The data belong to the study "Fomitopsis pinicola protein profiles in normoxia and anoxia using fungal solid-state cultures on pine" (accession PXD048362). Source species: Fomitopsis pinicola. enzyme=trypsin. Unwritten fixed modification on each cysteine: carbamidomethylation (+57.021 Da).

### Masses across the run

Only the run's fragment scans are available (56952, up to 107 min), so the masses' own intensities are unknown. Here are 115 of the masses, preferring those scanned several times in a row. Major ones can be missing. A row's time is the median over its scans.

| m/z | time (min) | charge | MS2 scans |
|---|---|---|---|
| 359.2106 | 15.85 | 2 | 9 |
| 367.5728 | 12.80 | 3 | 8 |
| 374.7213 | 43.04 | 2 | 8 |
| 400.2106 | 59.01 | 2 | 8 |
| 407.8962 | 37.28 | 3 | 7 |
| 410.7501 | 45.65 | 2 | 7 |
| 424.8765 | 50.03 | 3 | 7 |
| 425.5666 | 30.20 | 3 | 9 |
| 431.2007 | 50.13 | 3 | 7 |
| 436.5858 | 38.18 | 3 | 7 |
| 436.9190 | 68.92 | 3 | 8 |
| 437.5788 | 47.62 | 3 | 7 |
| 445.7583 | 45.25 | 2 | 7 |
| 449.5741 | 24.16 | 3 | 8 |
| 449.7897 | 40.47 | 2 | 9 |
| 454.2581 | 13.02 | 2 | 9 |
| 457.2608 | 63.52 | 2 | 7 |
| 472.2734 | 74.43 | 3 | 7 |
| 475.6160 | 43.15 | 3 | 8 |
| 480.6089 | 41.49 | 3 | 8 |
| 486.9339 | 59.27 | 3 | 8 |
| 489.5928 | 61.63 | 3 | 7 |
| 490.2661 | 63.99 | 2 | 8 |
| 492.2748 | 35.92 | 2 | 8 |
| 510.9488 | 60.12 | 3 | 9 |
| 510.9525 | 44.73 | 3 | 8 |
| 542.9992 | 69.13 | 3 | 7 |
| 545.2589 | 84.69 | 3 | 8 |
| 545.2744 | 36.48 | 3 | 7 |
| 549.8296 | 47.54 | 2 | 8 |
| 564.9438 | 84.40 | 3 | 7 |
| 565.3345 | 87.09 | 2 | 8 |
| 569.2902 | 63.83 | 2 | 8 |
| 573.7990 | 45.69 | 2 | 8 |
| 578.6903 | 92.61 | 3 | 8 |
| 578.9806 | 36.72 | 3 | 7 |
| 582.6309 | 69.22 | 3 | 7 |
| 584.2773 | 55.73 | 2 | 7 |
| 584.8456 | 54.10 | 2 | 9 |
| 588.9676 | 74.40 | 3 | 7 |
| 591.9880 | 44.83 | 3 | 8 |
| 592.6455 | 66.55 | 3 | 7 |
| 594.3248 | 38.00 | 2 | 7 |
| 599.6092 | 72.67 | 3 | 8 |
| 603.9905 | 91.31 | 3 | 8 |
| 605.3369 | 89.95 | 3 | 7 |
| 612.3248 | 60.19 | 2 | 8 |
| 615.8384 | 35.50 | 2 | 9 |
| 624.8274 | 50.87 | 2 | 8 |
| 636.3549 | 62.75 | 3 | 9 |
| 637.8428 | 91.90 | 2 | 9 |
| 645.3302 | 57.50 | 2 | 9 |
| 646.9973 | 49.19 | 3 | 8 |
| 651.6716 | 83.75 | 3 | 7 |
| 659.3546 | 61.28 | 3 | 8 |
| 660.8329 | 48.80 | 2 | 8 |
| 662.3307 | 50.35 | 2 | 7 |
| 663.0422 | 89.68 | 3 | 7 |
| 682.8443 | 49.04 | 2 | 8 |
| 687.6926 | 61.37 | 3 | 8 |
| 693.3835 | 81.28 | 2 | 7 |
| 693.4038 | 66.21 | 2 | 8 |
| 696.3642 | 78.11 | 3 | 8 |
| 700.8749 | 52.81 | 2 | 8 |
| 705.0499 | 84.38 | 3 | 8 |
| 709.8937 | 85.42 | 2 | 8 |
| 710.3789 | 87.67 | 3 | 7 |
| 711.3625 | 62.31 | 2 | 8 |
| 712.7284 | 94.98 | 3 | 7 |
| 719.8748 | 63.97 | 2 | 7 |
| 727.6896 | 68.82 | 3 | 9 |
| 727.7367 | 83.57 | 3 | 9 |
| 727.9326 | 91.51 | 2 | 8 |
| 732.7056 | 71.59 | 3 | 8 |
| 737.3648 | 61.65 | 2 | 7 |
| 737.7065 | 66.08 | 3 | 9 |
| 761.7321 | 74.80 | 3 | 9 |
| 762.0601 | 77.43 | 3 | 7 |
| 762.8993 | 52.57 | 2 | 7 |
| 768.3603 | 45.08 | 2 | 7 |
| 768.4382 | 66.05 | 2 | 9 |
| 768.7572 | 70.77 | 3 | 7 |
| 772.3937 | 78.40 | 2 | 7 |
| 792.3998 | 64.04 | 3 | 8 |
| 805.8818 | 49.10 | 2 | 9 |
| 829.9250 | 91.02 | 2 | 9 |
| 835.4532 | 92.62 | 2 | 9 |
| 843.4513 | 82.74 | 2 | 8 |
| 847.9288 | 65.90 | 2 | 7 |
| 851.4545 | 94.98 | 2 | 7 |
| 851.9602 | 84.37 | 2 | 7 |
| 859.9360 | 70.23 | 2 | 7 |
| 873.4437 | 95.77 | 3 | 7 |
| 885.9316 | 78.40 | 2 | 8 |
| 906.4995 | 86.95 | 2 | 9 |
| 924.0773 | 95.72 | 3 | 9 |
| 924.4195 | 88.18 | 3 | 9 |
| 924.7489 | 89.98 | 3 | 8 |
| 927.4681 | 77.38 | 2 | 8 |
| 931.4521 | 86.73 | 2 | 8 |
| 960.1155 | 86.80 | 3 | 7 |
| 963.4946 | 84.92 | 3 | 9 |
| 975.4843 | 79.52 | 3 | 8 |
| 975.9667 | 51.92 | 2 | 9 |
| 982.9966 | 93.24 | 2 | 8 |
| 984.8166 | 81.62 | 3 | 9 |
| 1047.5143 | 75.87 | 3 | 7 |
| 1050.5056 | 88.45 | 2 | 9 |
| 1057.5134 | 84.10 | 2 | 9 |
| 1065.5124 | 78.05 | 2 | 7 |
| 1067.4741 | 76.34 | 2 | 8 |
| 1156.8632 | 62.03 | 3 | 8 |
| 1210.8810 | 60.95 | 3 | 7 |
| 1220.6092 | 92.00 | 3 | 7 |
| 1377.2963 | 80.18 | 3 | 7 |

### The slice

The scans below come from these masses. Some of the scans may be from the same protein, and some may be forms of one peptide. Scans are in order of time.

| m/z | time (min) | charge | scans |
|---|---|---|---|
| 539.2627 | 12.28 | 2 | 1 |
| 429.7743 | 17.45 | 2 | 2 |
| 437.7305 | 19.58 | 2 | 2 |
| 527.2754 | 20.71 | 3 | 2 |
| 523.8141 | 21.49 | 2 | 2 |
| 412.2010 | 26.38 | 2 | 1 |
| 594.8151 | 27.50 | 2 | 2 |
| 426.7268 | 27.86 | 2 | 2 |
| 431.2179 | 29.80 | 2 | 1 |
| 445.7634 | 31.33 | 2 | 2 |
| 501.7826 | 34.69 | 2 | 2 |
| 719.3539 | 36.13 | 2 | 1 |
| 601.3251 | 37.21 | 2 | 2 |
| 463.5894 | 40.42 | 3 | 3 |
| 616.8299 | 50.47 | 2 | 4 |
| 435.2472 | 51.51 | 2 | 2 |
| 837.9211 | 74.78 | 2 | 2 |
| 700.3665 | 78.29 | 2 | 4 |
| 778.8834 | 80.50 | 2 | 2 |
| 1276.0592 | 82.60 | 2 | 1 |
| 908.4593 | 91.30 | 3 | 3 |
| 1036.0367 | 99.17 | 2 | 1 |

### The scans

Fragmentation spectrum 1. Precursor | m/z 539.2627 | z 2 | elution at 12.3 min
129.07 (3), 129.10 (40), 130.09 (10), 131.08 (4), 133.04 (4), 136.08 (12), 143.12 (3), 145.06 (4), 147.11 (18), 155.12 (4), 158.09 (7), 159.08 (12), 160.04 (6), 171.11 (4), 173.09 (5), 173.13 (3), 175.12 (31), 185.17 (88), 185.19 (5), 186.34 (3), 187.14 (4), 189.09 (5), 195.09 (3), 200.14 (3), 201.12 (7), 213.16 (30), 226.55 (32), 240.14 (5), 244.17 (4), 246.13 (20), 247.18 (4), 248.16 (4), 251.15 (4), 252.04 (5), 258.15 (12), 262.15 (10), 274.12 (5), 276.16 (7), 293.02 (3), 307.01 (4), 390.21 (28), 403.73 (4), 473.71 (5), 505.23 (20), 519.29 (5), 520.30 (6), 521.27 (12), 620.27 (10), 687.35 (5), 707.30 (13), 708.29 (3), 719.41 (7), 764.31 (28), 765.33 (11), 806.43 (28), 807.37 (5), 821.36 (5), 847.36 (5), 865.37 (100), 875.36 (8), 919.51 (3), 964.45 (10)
Explained peaks:
m/z 175.12: y1 +R
m/z 390.21: y4 +GSA
m/z 505.23: y5 +D
m/z 620.27: y6 +D
m/z 707.30: y7 +S
m/z 764.31: y8 +G
m/z 865.37: y9 +T
m/z 964.45: y10 +V
m/z 213.16: b2 +LV
m/z 158.09: y1-NH3
m/z 847.36: y9-H2O
m/z 473.71: y10-H2O^2+
m/z 185.17: a2
m/z 131.08: internal TG-CO
m/z 145.06: internal GS
m/z 159.08: internal TG
m/z 173.13: internal VT-CO
m/z 201.12: internal VT
m/z 240.14: internal VTG-H2O
m/z 258.15: internal VTG
Sequence: LVTGSDDGSAR (confident, 99%)

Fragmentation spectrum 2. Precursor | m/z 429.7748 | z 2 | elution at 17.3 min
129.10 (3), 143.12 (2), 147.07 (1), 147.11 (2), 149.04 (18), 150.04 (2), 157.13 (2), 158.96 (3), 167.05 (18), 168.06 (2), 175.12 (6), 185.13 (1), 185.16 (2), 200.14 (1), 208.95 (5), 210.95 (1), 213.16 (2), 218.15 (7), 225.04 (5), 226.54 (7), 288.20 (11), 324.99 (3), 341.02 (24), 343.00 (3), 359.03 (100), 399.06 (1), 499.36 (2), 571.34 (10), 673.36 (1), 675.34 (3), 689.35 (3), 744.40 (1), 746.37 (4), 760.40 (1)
Explained peaks: none
Sequence: no reliable match

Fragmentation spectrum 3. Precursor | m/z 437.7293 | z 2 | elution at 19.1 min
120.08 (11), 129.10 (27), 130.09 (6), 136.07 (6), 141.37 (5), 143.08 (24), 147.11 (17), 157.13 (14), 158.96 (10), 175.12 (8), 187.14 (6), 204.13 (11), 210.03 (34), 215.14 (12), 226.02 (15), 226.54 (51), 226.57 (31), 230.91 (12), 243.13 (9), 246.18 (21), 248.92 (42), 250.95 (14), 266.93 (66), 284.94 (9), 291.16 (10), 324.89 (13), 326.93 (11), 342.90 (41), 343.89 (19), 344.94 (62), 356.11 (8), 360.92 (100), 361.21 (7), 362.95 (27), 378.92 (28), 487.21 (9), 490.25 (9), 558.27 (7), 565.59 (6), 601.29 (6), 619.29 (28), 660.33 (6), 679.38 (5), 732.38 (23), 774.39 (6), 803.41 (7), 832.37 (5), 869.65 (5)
Explained peaks:
m/z 147.11: y1 +K
m/z 246.18: y2 +V
m/z 361.21: y3 +D
m/z 490.25: y4 +E
m/z 619.29: y5 +E
m/z 732.38: y6 +L
m/z 803.41: y7 +A
m/z 143.08: b2 +AA
m/z 129.10: y1-H2O
m/z 130.09: y1-NH3
m/z 601.29: y5-H2O
Sequence: AALEEDVK (confident, 99%)

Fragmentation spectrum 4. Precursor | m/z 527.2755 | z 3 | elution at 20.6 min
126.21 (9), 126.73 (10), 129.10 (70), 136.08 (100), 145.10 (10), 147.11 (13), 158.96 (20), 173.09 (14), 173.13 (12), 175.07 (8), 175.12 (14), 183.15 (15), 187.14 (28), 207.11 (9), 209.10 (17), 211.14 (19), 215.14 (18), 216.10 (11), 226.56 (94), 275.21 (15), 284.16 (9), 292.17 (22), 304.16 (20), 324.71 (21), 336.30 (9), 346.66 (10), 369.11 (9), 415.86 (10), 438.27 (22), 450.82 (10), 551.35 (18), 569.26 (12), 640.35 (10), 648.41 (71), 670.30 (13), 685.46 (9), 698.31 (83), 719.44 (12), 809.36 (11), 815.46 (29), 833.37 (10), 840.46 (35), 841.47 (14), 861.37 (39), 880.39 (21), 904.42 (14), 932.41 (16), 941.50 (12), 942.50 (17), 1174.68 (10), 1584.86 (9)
Explained peaks:
m/z 147.11: y1 +K
m/z 275.21: y2 +K
m/z 438.27: y3 +Y
m/z 551.35: y4 +L
m/z 648.41: y5 +P
m/z 324.71: y5^2+
m/z 719.44: y6 +A
m/z 698.31: b6
m/z 861.37: b7 +Y
m/z 932.41: b8 +A
m/z 129.10: y1-H2O
m/z 904.42: a8
m/z 136.08: imm(Y)
Sequence: ERPEGEYAPLYKK (confident, 98%)

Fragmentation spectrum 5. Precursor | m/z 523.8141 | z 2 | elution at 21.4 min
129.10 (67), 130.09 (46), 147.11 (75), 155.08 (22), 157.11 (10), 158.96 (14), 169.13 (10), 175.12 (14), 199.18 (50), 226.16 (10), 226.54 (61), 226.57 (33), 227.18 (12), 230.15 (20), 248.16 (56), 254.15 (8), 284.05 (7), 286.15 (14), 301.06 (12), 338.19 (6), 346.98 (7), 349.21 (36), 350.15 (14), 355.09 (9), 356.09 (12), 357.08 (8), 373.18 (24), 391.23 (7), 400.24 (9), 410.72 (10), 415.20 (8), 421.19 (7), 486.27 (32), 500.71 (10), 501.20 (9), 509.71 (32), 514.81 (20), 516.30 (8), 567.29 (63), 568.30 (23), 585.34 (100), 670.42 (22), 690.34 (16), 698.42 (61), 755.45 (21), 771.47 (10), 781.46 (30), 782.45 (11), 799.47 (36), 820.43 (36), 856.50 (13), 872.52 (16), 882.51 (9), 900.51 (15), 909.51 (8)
Explained peaks:
m/z 147.11: y1 +K
m/z 248.16: y2 +T
m/z 349.21: y3 +T
m/z 373.18: b3 +RTD
m/z 486.27: b4 +L
m/z 585.34: b5 +V
m/z 698.42: b6 +I
m/z 799.47: b7 +T
m/z 400.24: b7^2+
m/z 900.51: b8 +T
m/z 129.10: y1-H2O
m/z 130.09: y1-NH3
m/z 230.15: y2-H2O
m/z 771.47: y7-H2O
m/z 568.30: b5-NH3
m/z 781.46: b7-H2O
m/z 782.45: b7-NH3
m/z 391.23: b7-H2O^2+
m/z 882.51: b8-H2O
m/z 670.42: a6
m/z 872.52: a8
m/z 514.81: precursor-H2O^2+
Sequence: RTDLVITTK (fairly confident, 95%)

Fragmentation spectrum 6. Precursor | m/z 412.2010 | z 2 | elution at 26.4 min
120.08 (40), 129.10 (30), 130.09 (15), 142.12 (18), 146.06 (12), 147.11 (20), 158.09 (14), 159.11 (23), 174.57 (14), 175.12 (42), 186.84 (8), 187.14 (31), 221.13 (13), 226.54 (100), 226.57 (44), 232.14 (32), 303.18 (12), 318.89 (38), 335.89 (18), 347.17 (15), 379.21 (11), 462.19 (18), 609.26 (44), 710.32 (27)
Explained peaks:
m/z 175.12: y1 +R
m/z 232.14: y2 +G
m/z 347.17: y3 +D
m/z 462.19: y4 +D
m/z 609.26: y5 +F
m/z 710.32: y6 +T
m/z 158.09: y1-NH3
m/z 187.14: a2
m/z 120.08: imm(F)
Sequence: ITFDDGR (confident, 99%)

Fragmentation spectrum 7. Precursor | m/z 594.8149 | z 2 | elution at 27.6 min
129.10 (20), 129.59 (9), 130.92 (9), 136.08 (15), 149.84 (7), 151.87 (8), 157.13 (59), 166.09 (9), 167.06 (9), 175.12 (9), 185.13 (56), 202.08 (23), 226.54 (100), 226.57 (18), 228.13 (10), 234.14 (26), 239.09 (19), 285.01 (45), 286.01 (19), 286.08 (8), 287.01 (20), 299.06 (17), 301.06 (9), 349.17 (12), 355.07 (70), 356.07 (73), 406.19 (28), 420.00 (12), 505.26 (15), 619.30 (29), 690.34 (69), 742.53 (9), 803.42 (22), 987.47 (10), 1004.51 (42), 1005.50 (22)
Explained peaks:
m/z 234.14: y2 +SK
m/z 349.17: y3 +D
m/z 406.19: y4 +G
m/z 505.26: y5 +V
m/z 619.30: y6 +N
m/z 690.34: y7 +A
m/z 803.42: y8 +L
m/z 1004.51: y10 +SN
m/z 185.13: b2 +LA
m/z 129.10: y1-H2O
m/z 987.47: y10-NH3
m/z 157.13: a2
Sequence: LASNLANVGDSK (confident, 99%)

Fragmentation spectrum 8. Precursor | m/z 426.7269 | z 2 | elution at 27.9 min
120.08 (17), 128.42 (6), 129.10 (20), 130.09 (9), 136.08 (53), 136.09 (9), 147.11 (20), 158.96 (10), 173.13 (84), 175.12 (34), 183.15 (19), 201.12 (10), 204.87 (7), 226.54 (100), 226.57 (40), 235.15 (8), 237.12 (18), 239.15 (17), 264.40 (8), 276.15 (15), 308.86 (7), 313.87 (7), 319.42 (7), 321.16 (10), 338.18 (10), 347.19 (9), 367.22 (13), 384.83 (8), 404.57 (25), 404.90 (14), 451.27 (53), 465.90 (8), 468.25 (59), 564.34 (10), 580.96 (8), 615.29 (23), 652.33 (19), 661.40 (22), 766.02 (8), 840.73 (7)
Explained peaks:
m/z 147.11: y1 +K
m/z 276.15: y2 +E
m/z 347.19: y3 +A
m/z 652.33: y6 +SAF
m/z 201.12: b2 +SL
m/z 129.10: y1-H2O
m/z 130.09: y1-NH3
m/z 173.13: a2
m/z 120.08: imm(F)
Sequence: SLSAFAEK (fairly confident, 95%)
Likely also present: VRPDM(+15.99)PIIYR (3+), giving y1 175.12, y2 338.18, y3 451.27, b4 468.25, b5 615.29, y5 661.40

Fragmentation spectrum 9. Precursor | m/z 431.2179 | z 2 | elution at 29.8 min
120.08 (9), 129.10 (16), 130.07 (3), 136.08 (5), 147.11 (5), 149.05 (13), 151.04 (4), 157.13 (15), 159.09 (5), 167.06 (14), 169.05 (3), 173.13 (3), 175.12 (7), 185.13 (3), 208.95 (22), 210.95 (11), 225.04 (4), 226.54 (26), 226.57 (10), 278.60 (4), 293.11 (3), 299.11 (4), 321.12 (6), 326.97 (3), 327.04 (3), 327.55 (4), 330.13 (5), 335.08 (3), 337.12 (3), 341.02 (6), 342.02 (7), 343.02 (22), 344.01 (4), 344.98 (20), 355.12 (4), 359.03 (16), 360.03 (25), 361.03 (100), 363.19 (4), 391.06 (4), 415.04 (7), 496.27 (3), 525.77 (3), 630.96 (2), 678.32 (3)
Explained peaks: none
Sequence: not identified

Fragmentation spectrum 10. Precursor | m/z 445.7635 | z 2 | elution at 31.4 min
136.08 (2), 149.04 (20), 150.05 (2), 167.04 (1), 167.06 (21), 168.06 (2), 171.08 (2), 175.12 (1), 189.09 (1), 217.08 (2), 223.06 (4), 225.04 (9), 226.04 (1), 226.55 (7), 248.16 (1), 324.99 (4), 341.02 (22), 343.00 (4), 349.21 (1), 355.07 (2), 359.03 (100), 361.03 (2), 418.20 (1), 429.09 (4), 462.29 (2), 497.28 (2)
Relative to scan 5, this peptide measures about 156.10 Da lighter. Shared peaks include that scan's y2 and y3. Moved by the same mass: that scan's b3 to 217.08 (b2 here).
Explained peaks:
m/z 248.16: y2 +TK
m/z 349.21: y3 +T
m/z 462.29: y4 +I
m/z 217.08: b2 +TD
m/z 189.09: a2
Sequence: TDLVITTK (fairly confident, 90%)

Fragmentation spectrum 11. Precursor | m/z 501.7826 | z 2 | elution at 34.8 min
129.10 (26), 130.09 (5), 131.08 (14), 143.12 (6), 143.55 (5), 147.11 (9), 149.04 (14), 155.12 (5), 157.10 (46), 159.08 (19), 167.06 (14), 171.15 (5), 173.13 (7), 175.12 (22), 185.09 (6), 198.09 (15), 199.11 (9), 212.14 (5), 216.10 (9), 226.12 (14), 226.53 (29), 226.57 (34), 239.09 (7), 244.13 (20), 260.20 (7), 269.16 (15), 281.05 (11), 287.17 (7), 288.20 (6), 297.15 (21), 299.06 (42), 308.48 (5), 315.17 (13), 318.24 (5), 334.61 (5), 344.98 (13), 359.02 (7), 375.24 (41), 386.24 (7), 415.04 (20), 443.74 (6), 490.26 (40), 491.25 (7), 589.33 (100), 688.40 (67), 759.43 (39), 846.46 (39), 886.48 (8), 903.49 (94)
Explained peaks:
m/z 175.12: y1 +R
m/z 288.20: y2 +L
m/z 375.24: y3 +S
m/z 490.26: y4 +D
m/z 589.33: y5 +V
m/z 688.40: y6 +V
m/z 759.43: y7 +A
m/z 846.46: y8 +S
m/z 903.49: y9 +G
m/z 157.10: b2 +VG
m/z 244.13: b3 +S
m/z 315.17: b4 +A
m/z 226.12: b3-H2O
m/z 297.15: b4-H2O
m/z 129.10: a2
m/z 287.17: a4
m/z 131.08: internal SA-CO
m/z 159.08: internal SA
m/z 198.09: internal GSA-H2O
m/z 216.10: internal GSA
Sequence: VGSAVVDSLR (confident, 99%)

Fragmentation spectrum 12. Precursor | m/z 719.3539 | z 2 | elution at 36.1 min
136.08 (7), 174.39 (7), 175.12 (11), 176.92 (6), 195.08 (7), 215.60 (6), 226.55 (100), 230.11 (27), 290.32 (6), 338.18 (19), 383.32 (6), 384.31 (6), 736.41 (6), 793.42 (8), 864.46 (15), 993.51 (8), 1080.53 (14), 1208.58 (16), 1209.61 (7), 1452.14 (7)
Explained peaks:
m/z 175.12: y1 +R
m/z 338.18: y2 +Y
m/z 736.41: y6
m/z 793.42: y7 +G
m/z 864.46: y8 +A
m/z 993.51: y9 +E
m/z 1080.53: y10 +S
m/z 1208.58: y11 +Q
m/z 230.11: b2 +TQ
m/z 136.08: imm(Y)
Sequence: TQQSEAGAVIDYR (confident, 99%)

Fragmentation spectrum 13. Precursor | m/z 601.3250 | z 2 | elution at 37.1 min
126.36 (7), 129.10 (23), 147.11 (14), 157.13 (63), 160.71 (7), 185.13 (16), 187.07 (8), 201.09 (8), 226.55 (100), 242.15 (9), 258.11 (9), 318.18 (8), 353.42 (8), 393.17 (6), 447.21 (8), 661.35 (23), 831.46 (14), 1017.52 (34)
Explained peaks:
m/z 147.11: y1 +K
m/z 831.46: y8
m/z 1017.52: y10 +DA
m/z 185.13: b2 +AL
m/z 129.10: y1-H2O
m/z 157.13: a2
Sequence: ALDADDGVVKAK (leaning, 80%) / other (doubtful, 20%)

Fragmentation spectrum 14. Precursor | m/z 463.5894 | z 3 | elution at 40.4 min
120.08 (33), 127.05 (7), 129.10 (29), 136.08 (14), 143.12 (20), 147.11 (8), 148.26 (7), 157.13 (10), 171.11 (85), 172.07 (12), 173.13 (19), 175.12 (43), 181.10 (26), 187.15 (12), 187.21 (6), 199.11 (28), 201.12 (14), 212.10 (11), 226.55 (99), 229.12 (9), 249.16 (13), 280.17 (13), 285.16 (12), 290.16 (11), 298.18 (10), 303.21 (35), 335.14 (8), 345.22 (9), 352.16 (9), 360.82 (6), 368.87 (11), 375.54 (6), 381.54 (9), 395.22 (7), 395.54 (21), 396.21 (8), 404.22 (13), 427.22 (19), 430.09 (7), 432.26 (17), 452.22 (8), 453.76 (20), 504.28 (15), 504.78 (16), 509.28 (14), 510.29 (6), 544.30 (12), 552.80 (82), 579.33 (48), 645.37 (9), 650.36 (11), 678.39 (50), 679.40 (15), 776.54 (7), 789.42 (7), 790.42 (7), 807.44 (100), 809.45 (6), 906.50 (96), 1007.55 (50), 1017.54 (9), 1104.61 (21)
Explained peaks:
m/z 175.12: y1 +R
m/z 303.21: y2 +K
m/z 432.26: y3 +E
m/z 579.33: y4 +F
m/z 290.16: y4^2+
m/z 678.39: y5 +V
m/z 807.44: y6 +E
m/z 404.22: y6^2+
m/z 906.50: y7 +V
m/z 453.76: y7^2+
m/z 1007.55: y8 +T
m/z 504.28: y8^2+
m/z 1104.61: y9 +P
m/z 552.80: y9^2+
m/z 368.87: y9^3+
m/z 171.11: b2 +IG
m/z 285.16: b3 +N
m/z 789.42: y6-H2O
m/z 790.42: y6-NH3
m/z 395.22: y6-H2O^2+
m/z 544.30: y9-NH3^2+
m/z 143.12: a2
m/z 172.07: internal GN
m/z 173.13: internal TV-CO
m/z 181.10: internal PT-H2O
m/z 199.11: internal PT
m/z 201.12: internal TV
m/z 212.10: internal NP
m/z 229.12: internal VE
m/z 280.17: internal PTV-H2O
m/z 298.18: internal PTV
m/z 427.22: internal PTVE
m/z 120.08: imm(F)
m/z 504.78: y8^2+ isotope
Sequence: IGNPTVEVFEKR (confident, 99%)

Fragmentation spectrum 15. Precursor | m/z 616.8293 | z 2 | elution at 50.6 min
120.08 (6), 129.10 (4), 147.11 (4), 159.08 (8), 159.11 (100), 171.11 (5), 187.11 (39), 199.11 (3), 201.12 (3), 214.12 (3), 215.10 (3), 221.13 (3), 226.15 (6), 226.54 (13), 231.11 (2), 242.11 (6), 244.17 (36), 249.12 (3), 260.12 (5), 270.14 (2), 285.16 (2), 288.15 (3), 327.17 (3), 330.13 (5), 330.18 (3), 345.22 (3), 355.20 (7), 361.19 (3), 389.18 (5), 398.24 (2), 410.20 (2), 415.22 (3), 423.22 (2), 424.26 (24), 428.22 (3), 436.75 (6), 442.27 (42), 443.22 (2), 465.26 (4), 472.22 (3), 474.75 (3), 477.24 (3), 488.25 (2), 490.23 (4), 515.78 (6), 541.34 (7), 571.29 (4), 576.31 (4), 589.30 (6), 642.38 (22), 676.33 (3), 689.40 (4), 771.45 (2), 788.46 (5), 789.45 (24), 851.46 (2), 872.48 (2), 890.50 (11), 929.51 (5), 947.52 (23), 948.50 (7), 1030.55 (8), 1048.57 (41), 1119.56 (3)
Relative to scan 14, this peptide measures about 156.10 Da lighter. Recurring here: scan 14's b2 and b3. Shifted by that mass, divided by the ion's charge: scan 14's y2 to 147.11 (y1 here), y4 to 423.22 (y3 here), y8 to 851.46 (y7 here), y9 to 948.50 (y8 here), y9^2+ to 474.75 (y8^2+ here).
Explained peaks:
m/z 147.11: y1 +K
m/z 423.22: y3 +FE
m/z 851.46: y7
m/z 948.50: y8 +P
m/z 474.75: y8^2+
m/z 1119.56: y10 +GN
m/z 171.11: b2 +IG
m/z 285.16: b3 +N
m/z 129.10: y1-H2O
m/z 120.08: imm(F)
Sequence: IGNPTVEVFEK (fairly confident, 90%)

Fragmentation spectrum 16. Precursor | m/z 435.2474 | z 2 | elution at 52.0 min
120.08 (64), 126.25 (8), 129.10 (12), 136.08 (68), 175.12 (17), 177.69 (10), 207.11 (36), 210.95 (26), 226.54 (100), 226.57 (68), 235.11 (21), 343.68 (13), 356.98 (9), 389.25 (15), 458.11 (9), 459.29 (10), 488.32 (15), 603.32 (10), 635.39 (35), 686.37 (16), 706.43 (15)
Explained peaks:
m/z 175.12: y1 +R
m/z 389.25: y3 +LT
m/z 488.32: y4 +V
m/z 635.39: y5 +F
m/z 706.43: y6 +A
m/z 235.11: b2 +YA
m/z 207.11: a2
m/z 120.08: imm(F)
m/z 136.08: imm(Y)
Sequence: YAFVLTR (confident, 99%)

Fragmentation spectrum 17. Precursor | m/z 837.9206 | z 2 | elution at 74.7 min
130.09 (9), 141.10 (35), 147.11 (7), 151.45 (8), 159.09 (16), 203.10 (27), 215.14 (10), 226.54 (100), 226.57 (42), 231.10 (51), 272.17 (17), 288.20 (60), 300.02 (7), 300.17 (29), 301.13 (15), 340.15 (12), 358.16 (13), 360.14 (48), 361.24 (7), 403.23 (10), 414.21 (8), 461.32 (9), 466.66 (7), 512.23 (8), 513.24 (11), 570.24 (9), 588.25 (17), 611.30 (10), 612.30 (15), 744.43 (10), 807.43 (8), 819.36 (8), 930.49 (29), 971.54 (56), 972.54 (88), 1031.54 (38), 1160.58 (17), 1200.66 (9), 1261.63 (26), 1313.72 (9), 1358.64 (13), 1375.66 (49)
Explained peaks:
m/z 288.20: y2 +LR
m/z 403.23: y3 +D
m/z 744.43: y6 +ELV
m/z 930.49: y8 +GE
m/z 1031.54: y9 +T
m/z 1160.58: y10 +E
m/z 1261.63: y11 +T
m/z 1375.66: y12 +N
m/z 300.17: b2 +IW
m/z 414.21: b3 +N
m/z 1358.64: y12-NH3
m/z 272.17: a2
m/z 159.09: imm(W)
Sequence: IWNTETGEELVDLR (confident, 99%)
Likely also present: TEELDIPEGVEVTIK (2+), giving y1 147.11, b2 231.10, b3 360.14, y3 361.24, b5 588.25, y9 971.54

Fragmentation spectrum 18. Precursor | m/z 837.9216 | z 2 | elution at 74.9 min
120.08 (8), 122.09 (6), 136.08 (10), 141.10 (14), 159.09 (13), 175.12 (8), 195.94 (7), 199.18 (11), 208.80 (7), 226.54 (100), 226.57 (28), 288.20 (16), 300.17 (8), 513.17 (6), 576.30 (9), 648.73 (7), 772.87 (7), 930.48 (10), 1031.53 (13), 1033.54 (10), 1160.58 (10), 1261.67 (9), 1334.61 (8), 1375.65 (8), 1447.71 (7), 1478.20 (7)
Same precursor as scan 17 and at about the same time. The peaks in common include that scan's b2, y2, y8, y9, y10 and y12.
Explained peaks:
m/z 175.12: y1 +R
m/z 288.20: y2 +L
m/z 930.48: y8
m/z 1031.53: y9 +T
m/z 1160.58: y10 +E
m/z 1375.65: y12 +NT
m/z 300.17: b2 +IW
m/z 772.87: y13-NH3^2+
m/z 159.09: imm(W)
Sequence: IWNTETGEELVDLR (fairly confident, 90%)

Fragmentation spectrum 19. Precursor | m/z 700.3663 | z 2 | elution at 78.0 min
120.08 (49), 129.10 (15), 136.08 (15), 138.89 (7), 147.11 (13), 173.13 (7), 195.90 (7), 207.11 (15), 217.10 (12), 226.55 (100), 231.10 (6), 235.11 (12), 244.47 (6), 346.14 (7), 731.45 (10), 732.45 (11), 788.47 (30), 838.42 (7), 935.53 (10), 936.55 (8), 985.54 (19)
Explained peaks:
m/z 147.11: y1 +K
m/z 731.45: y7
m/z 788.47: y8 +G
m/z 935.53: y9 +F
m/z 235.11: b2 +FS
m/z 129.10: y1-H2O
m/z 217.10: b2-H2O
m/z 346.14: b3-H2O
m/z 207.11: a2
m/z 231.10: internal ET
m/z 120.08: imm(F)
Sequence: FSETFGPVAFAVK (fairly confident, 90%)

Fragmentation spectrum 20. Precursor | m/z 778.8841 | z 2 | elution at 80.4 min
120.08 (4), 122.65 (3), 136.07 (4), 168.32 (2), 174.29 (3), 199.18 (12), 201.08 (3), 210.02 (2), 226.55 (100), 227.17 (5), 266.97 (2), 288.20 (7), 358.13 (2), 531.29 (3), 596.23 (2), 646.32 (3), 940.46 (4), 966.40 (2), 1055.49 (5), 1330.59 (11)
Explained peaks:
m/z 288.20: y2 +LR
m/z 531.29: y4 +QD
m/z 646.32: y5 +D
m/z 940.46: y7 +FF
m/z 1055.49: y8 +D
m/z 1330.59: y11 +SST
m/z 227.17: b2 +LL
m/z 199.18: a2
m/z 120.08: imm(F)
Sequence: LLSSTDFFDQDLR (confident, 99%)

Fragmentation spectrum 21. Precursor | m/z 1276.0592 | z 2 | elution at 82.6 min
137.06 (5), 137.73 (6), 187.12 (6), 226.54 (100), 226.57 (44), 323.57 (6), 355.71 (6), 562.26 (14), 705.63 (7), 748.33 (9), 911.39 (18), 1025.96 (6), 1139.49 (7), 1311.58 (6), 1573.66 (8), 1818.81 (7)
Explained peaks:
m/z 562.26: y5
m/z 748.33: y7 +AD
m/z 911.39: y8 +Y
m/z 1139.49: y10 +EV
m/z 1311.58: y12 +TA
m/z 1573.66: y14 +FD
Sequence: VAYDNGINMFDTAEVYADGNSER (fairly confident, 90%)

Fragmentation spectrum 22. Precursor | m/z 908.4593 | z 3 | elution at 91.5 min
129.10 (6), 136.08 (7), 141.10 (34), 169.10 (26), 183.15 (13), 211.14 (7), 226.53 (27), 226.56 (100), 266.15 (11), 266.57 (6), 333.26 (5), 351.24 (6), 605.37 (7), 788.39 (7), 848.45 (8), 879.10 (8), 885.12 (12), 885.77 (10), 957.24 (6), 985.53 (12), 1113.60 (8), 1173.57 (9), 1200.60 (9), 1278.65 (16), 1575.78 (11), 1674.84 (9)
Explained peaks:
m/z 605.37: y5
m/z 848.45: y8 +GAD
m/z 985.53: y9 +H
m/z 1113.60: y10 +Q
m/z 1200.60: y11 +S
m/z 1575.78: y14 +FNN
m/z 788.39: y14^2+
m/z 1674.84: y15 +V
m/z 169.10: b2 +AP
m/z 266.15: b3 +P
m/z 141.10: a2
m/z 136.08: imm(Y)
Sequence: APPIYATTSFVFNNSQHGADLFGLR (fairly confident, 90%)

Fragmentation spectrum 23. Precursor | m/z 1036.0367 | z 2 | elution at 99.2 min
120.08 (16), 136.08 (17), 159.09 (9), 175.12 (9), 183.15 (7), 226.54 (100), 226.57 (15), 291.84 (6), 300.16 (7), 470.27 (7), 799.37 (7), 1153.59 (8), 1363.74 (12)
Explained peaks:
m/z 175.12: y1 +R
m/z 799.37: y7
m/z 1153.59: y10 +QLI
m/z 1363.74: y12 +PL
m/z 120.08: imm(F)
Sequence: FFGLENPLQLISGADFFR (tentative, 60%) / other (tentative, 40%)

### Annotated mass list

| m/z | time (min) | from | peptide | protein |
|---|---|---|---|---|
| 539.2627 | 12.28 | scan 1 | LVTGSDDGSAR | EML-like second beta-propeller domain-containing protein (S8E8U6) |
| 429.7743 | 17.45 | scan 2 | unknown | - |
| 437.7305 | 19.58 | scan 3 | AALEEDVK | Aromatic-L-amino-acid decarboxylase (S8FVR1) |
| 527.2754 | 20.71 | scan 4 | ERPEGEYAPLYKK | NADP-dependent oxidoreductase domain-containing protein (S8FQ17) |
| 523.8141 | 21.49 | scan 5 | RTDLVITTK | NADP-dependent oxidoreductase domain-containing protein (S8FQ17) |
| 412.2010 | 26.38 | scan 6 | ITFDDGR | Vacuolar protein sorting/targeting protein 10 (S8F7V6) |
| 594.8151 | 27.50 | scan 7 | LASNLANVGDSK | O-acetylhomoserine ami (S8DSV9) |
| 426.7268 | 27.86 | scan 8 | SLSAFAEK | NADP-dependent oxidoreductase domain-containing protein (S8FQ17) |
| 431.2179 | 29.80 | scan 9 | unknown | - |
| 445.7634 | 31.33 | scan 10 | TDLVITTK | NADP-dependent oxidoreductase domain-containing protein (S8FQ17) |
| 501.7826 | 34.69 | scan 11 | VGSAVVDSLR | O-acetylhomoserine ami (S8DSV9) |
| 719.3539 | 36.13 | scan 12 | TQQSEAGAVIDYR | Aromatic-L-amino-acid decarboxylase (S8FVR1) |
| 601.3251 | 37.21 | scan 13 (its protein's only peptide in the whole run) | ALDADDGVVKAK (uncertain) | Spo11/DNA topoisomerase VI subunit A N-terminal domain-containing protein (A0A165RR28), if the peptide is right (rests on one peptide) |
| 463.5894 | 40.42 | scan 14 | IGNPTVEVFEKR | O-acetylhomoserine ami (S8DSV9) |
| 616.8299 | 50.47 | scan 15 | IGNPTVEVFEK | O-acetylhomoserine ami (S8DSV9) |
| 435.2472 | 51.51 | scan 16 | YAFVLTR | Vacuolar protein sorting/targeting protein 10 (S8F7V6) |
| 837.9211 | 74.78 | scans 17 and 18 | IWNTETGEELVDLR | EML-like second beta-propeller domain-containing protein (S8E8U6) |
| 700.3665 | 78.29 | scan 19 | FSETFGPVAFAVK | O-acetylhomoserine ami (S8DSV9) |
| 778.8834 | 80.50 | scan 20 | LLSSTDFFDQDLR | Vacuolar protein sorting/targeting protein 10 (S8F7V6) |
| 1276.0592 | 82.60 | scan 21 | VAYDNGINMFDTAEVYADGNSER | NADP-dependent oxidoreductase domain-containing protein (S8FQ17) |
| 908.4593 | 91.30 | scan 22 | APPIYATTSFVFNNSQHGADLFGLR | O-acetylhomoserine ami (S8DSV9) |
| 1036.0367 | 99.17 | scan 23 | FFGLENPLQLISGADFFR (uncertain) | Vacuolar protein sorting/targeting protein 10 (S8F7V6), if the peptide is right |

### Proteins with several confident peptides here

- Scans 1, 17 and 18: 2 peptides of EML-like second beta-propeller domain-containing protein (FOMPIDRAFT_1147116, S8E8U6, Fomitopsis schrenkii). These scans cover residues 483-507 of its 638 residues.
- Scans 3 and 12: 2 peptides of Aromatic-L-amino-acid decarboxylase (FOMPIDRAFT_1022928, S8FVR1, Fomitopsis schrenkii). These scans cover residues 217-224 and 332-344 of its 493 residues.
- Scans 4, 5, 8, 10 and 21: 5 peptides of NADP-dependent oxidoreductase domain-containing protein (FOMPIDRAFT_1022371, S8FQ17, Fomitopsis schrenkii). These scans cover residues 48-70, 83-91, 197-209 and 267-274 of its 353 residues.
- Scans 6, 16 and 20: 3 peptides of Vacuolar protein sorting/targeting protein 10 (FOMPIDRAFT_101305, S8F7V6, Fomitopsis schrenkii). These scans cover residues 95-101, 224-236 and 390-396 of its 1460 residues. Scan 23 may belong here too.
- Scans 7, 11, 14, 15, 19 and 22: 6 peptides of O-acetylhomoserine ami (FOMPIDRAFT_1130593, S8DSV9, Fomitopsis schrenkii). These scans cover residues 30-54, 63-74, 255-267 and 361-382 of its 437 residues.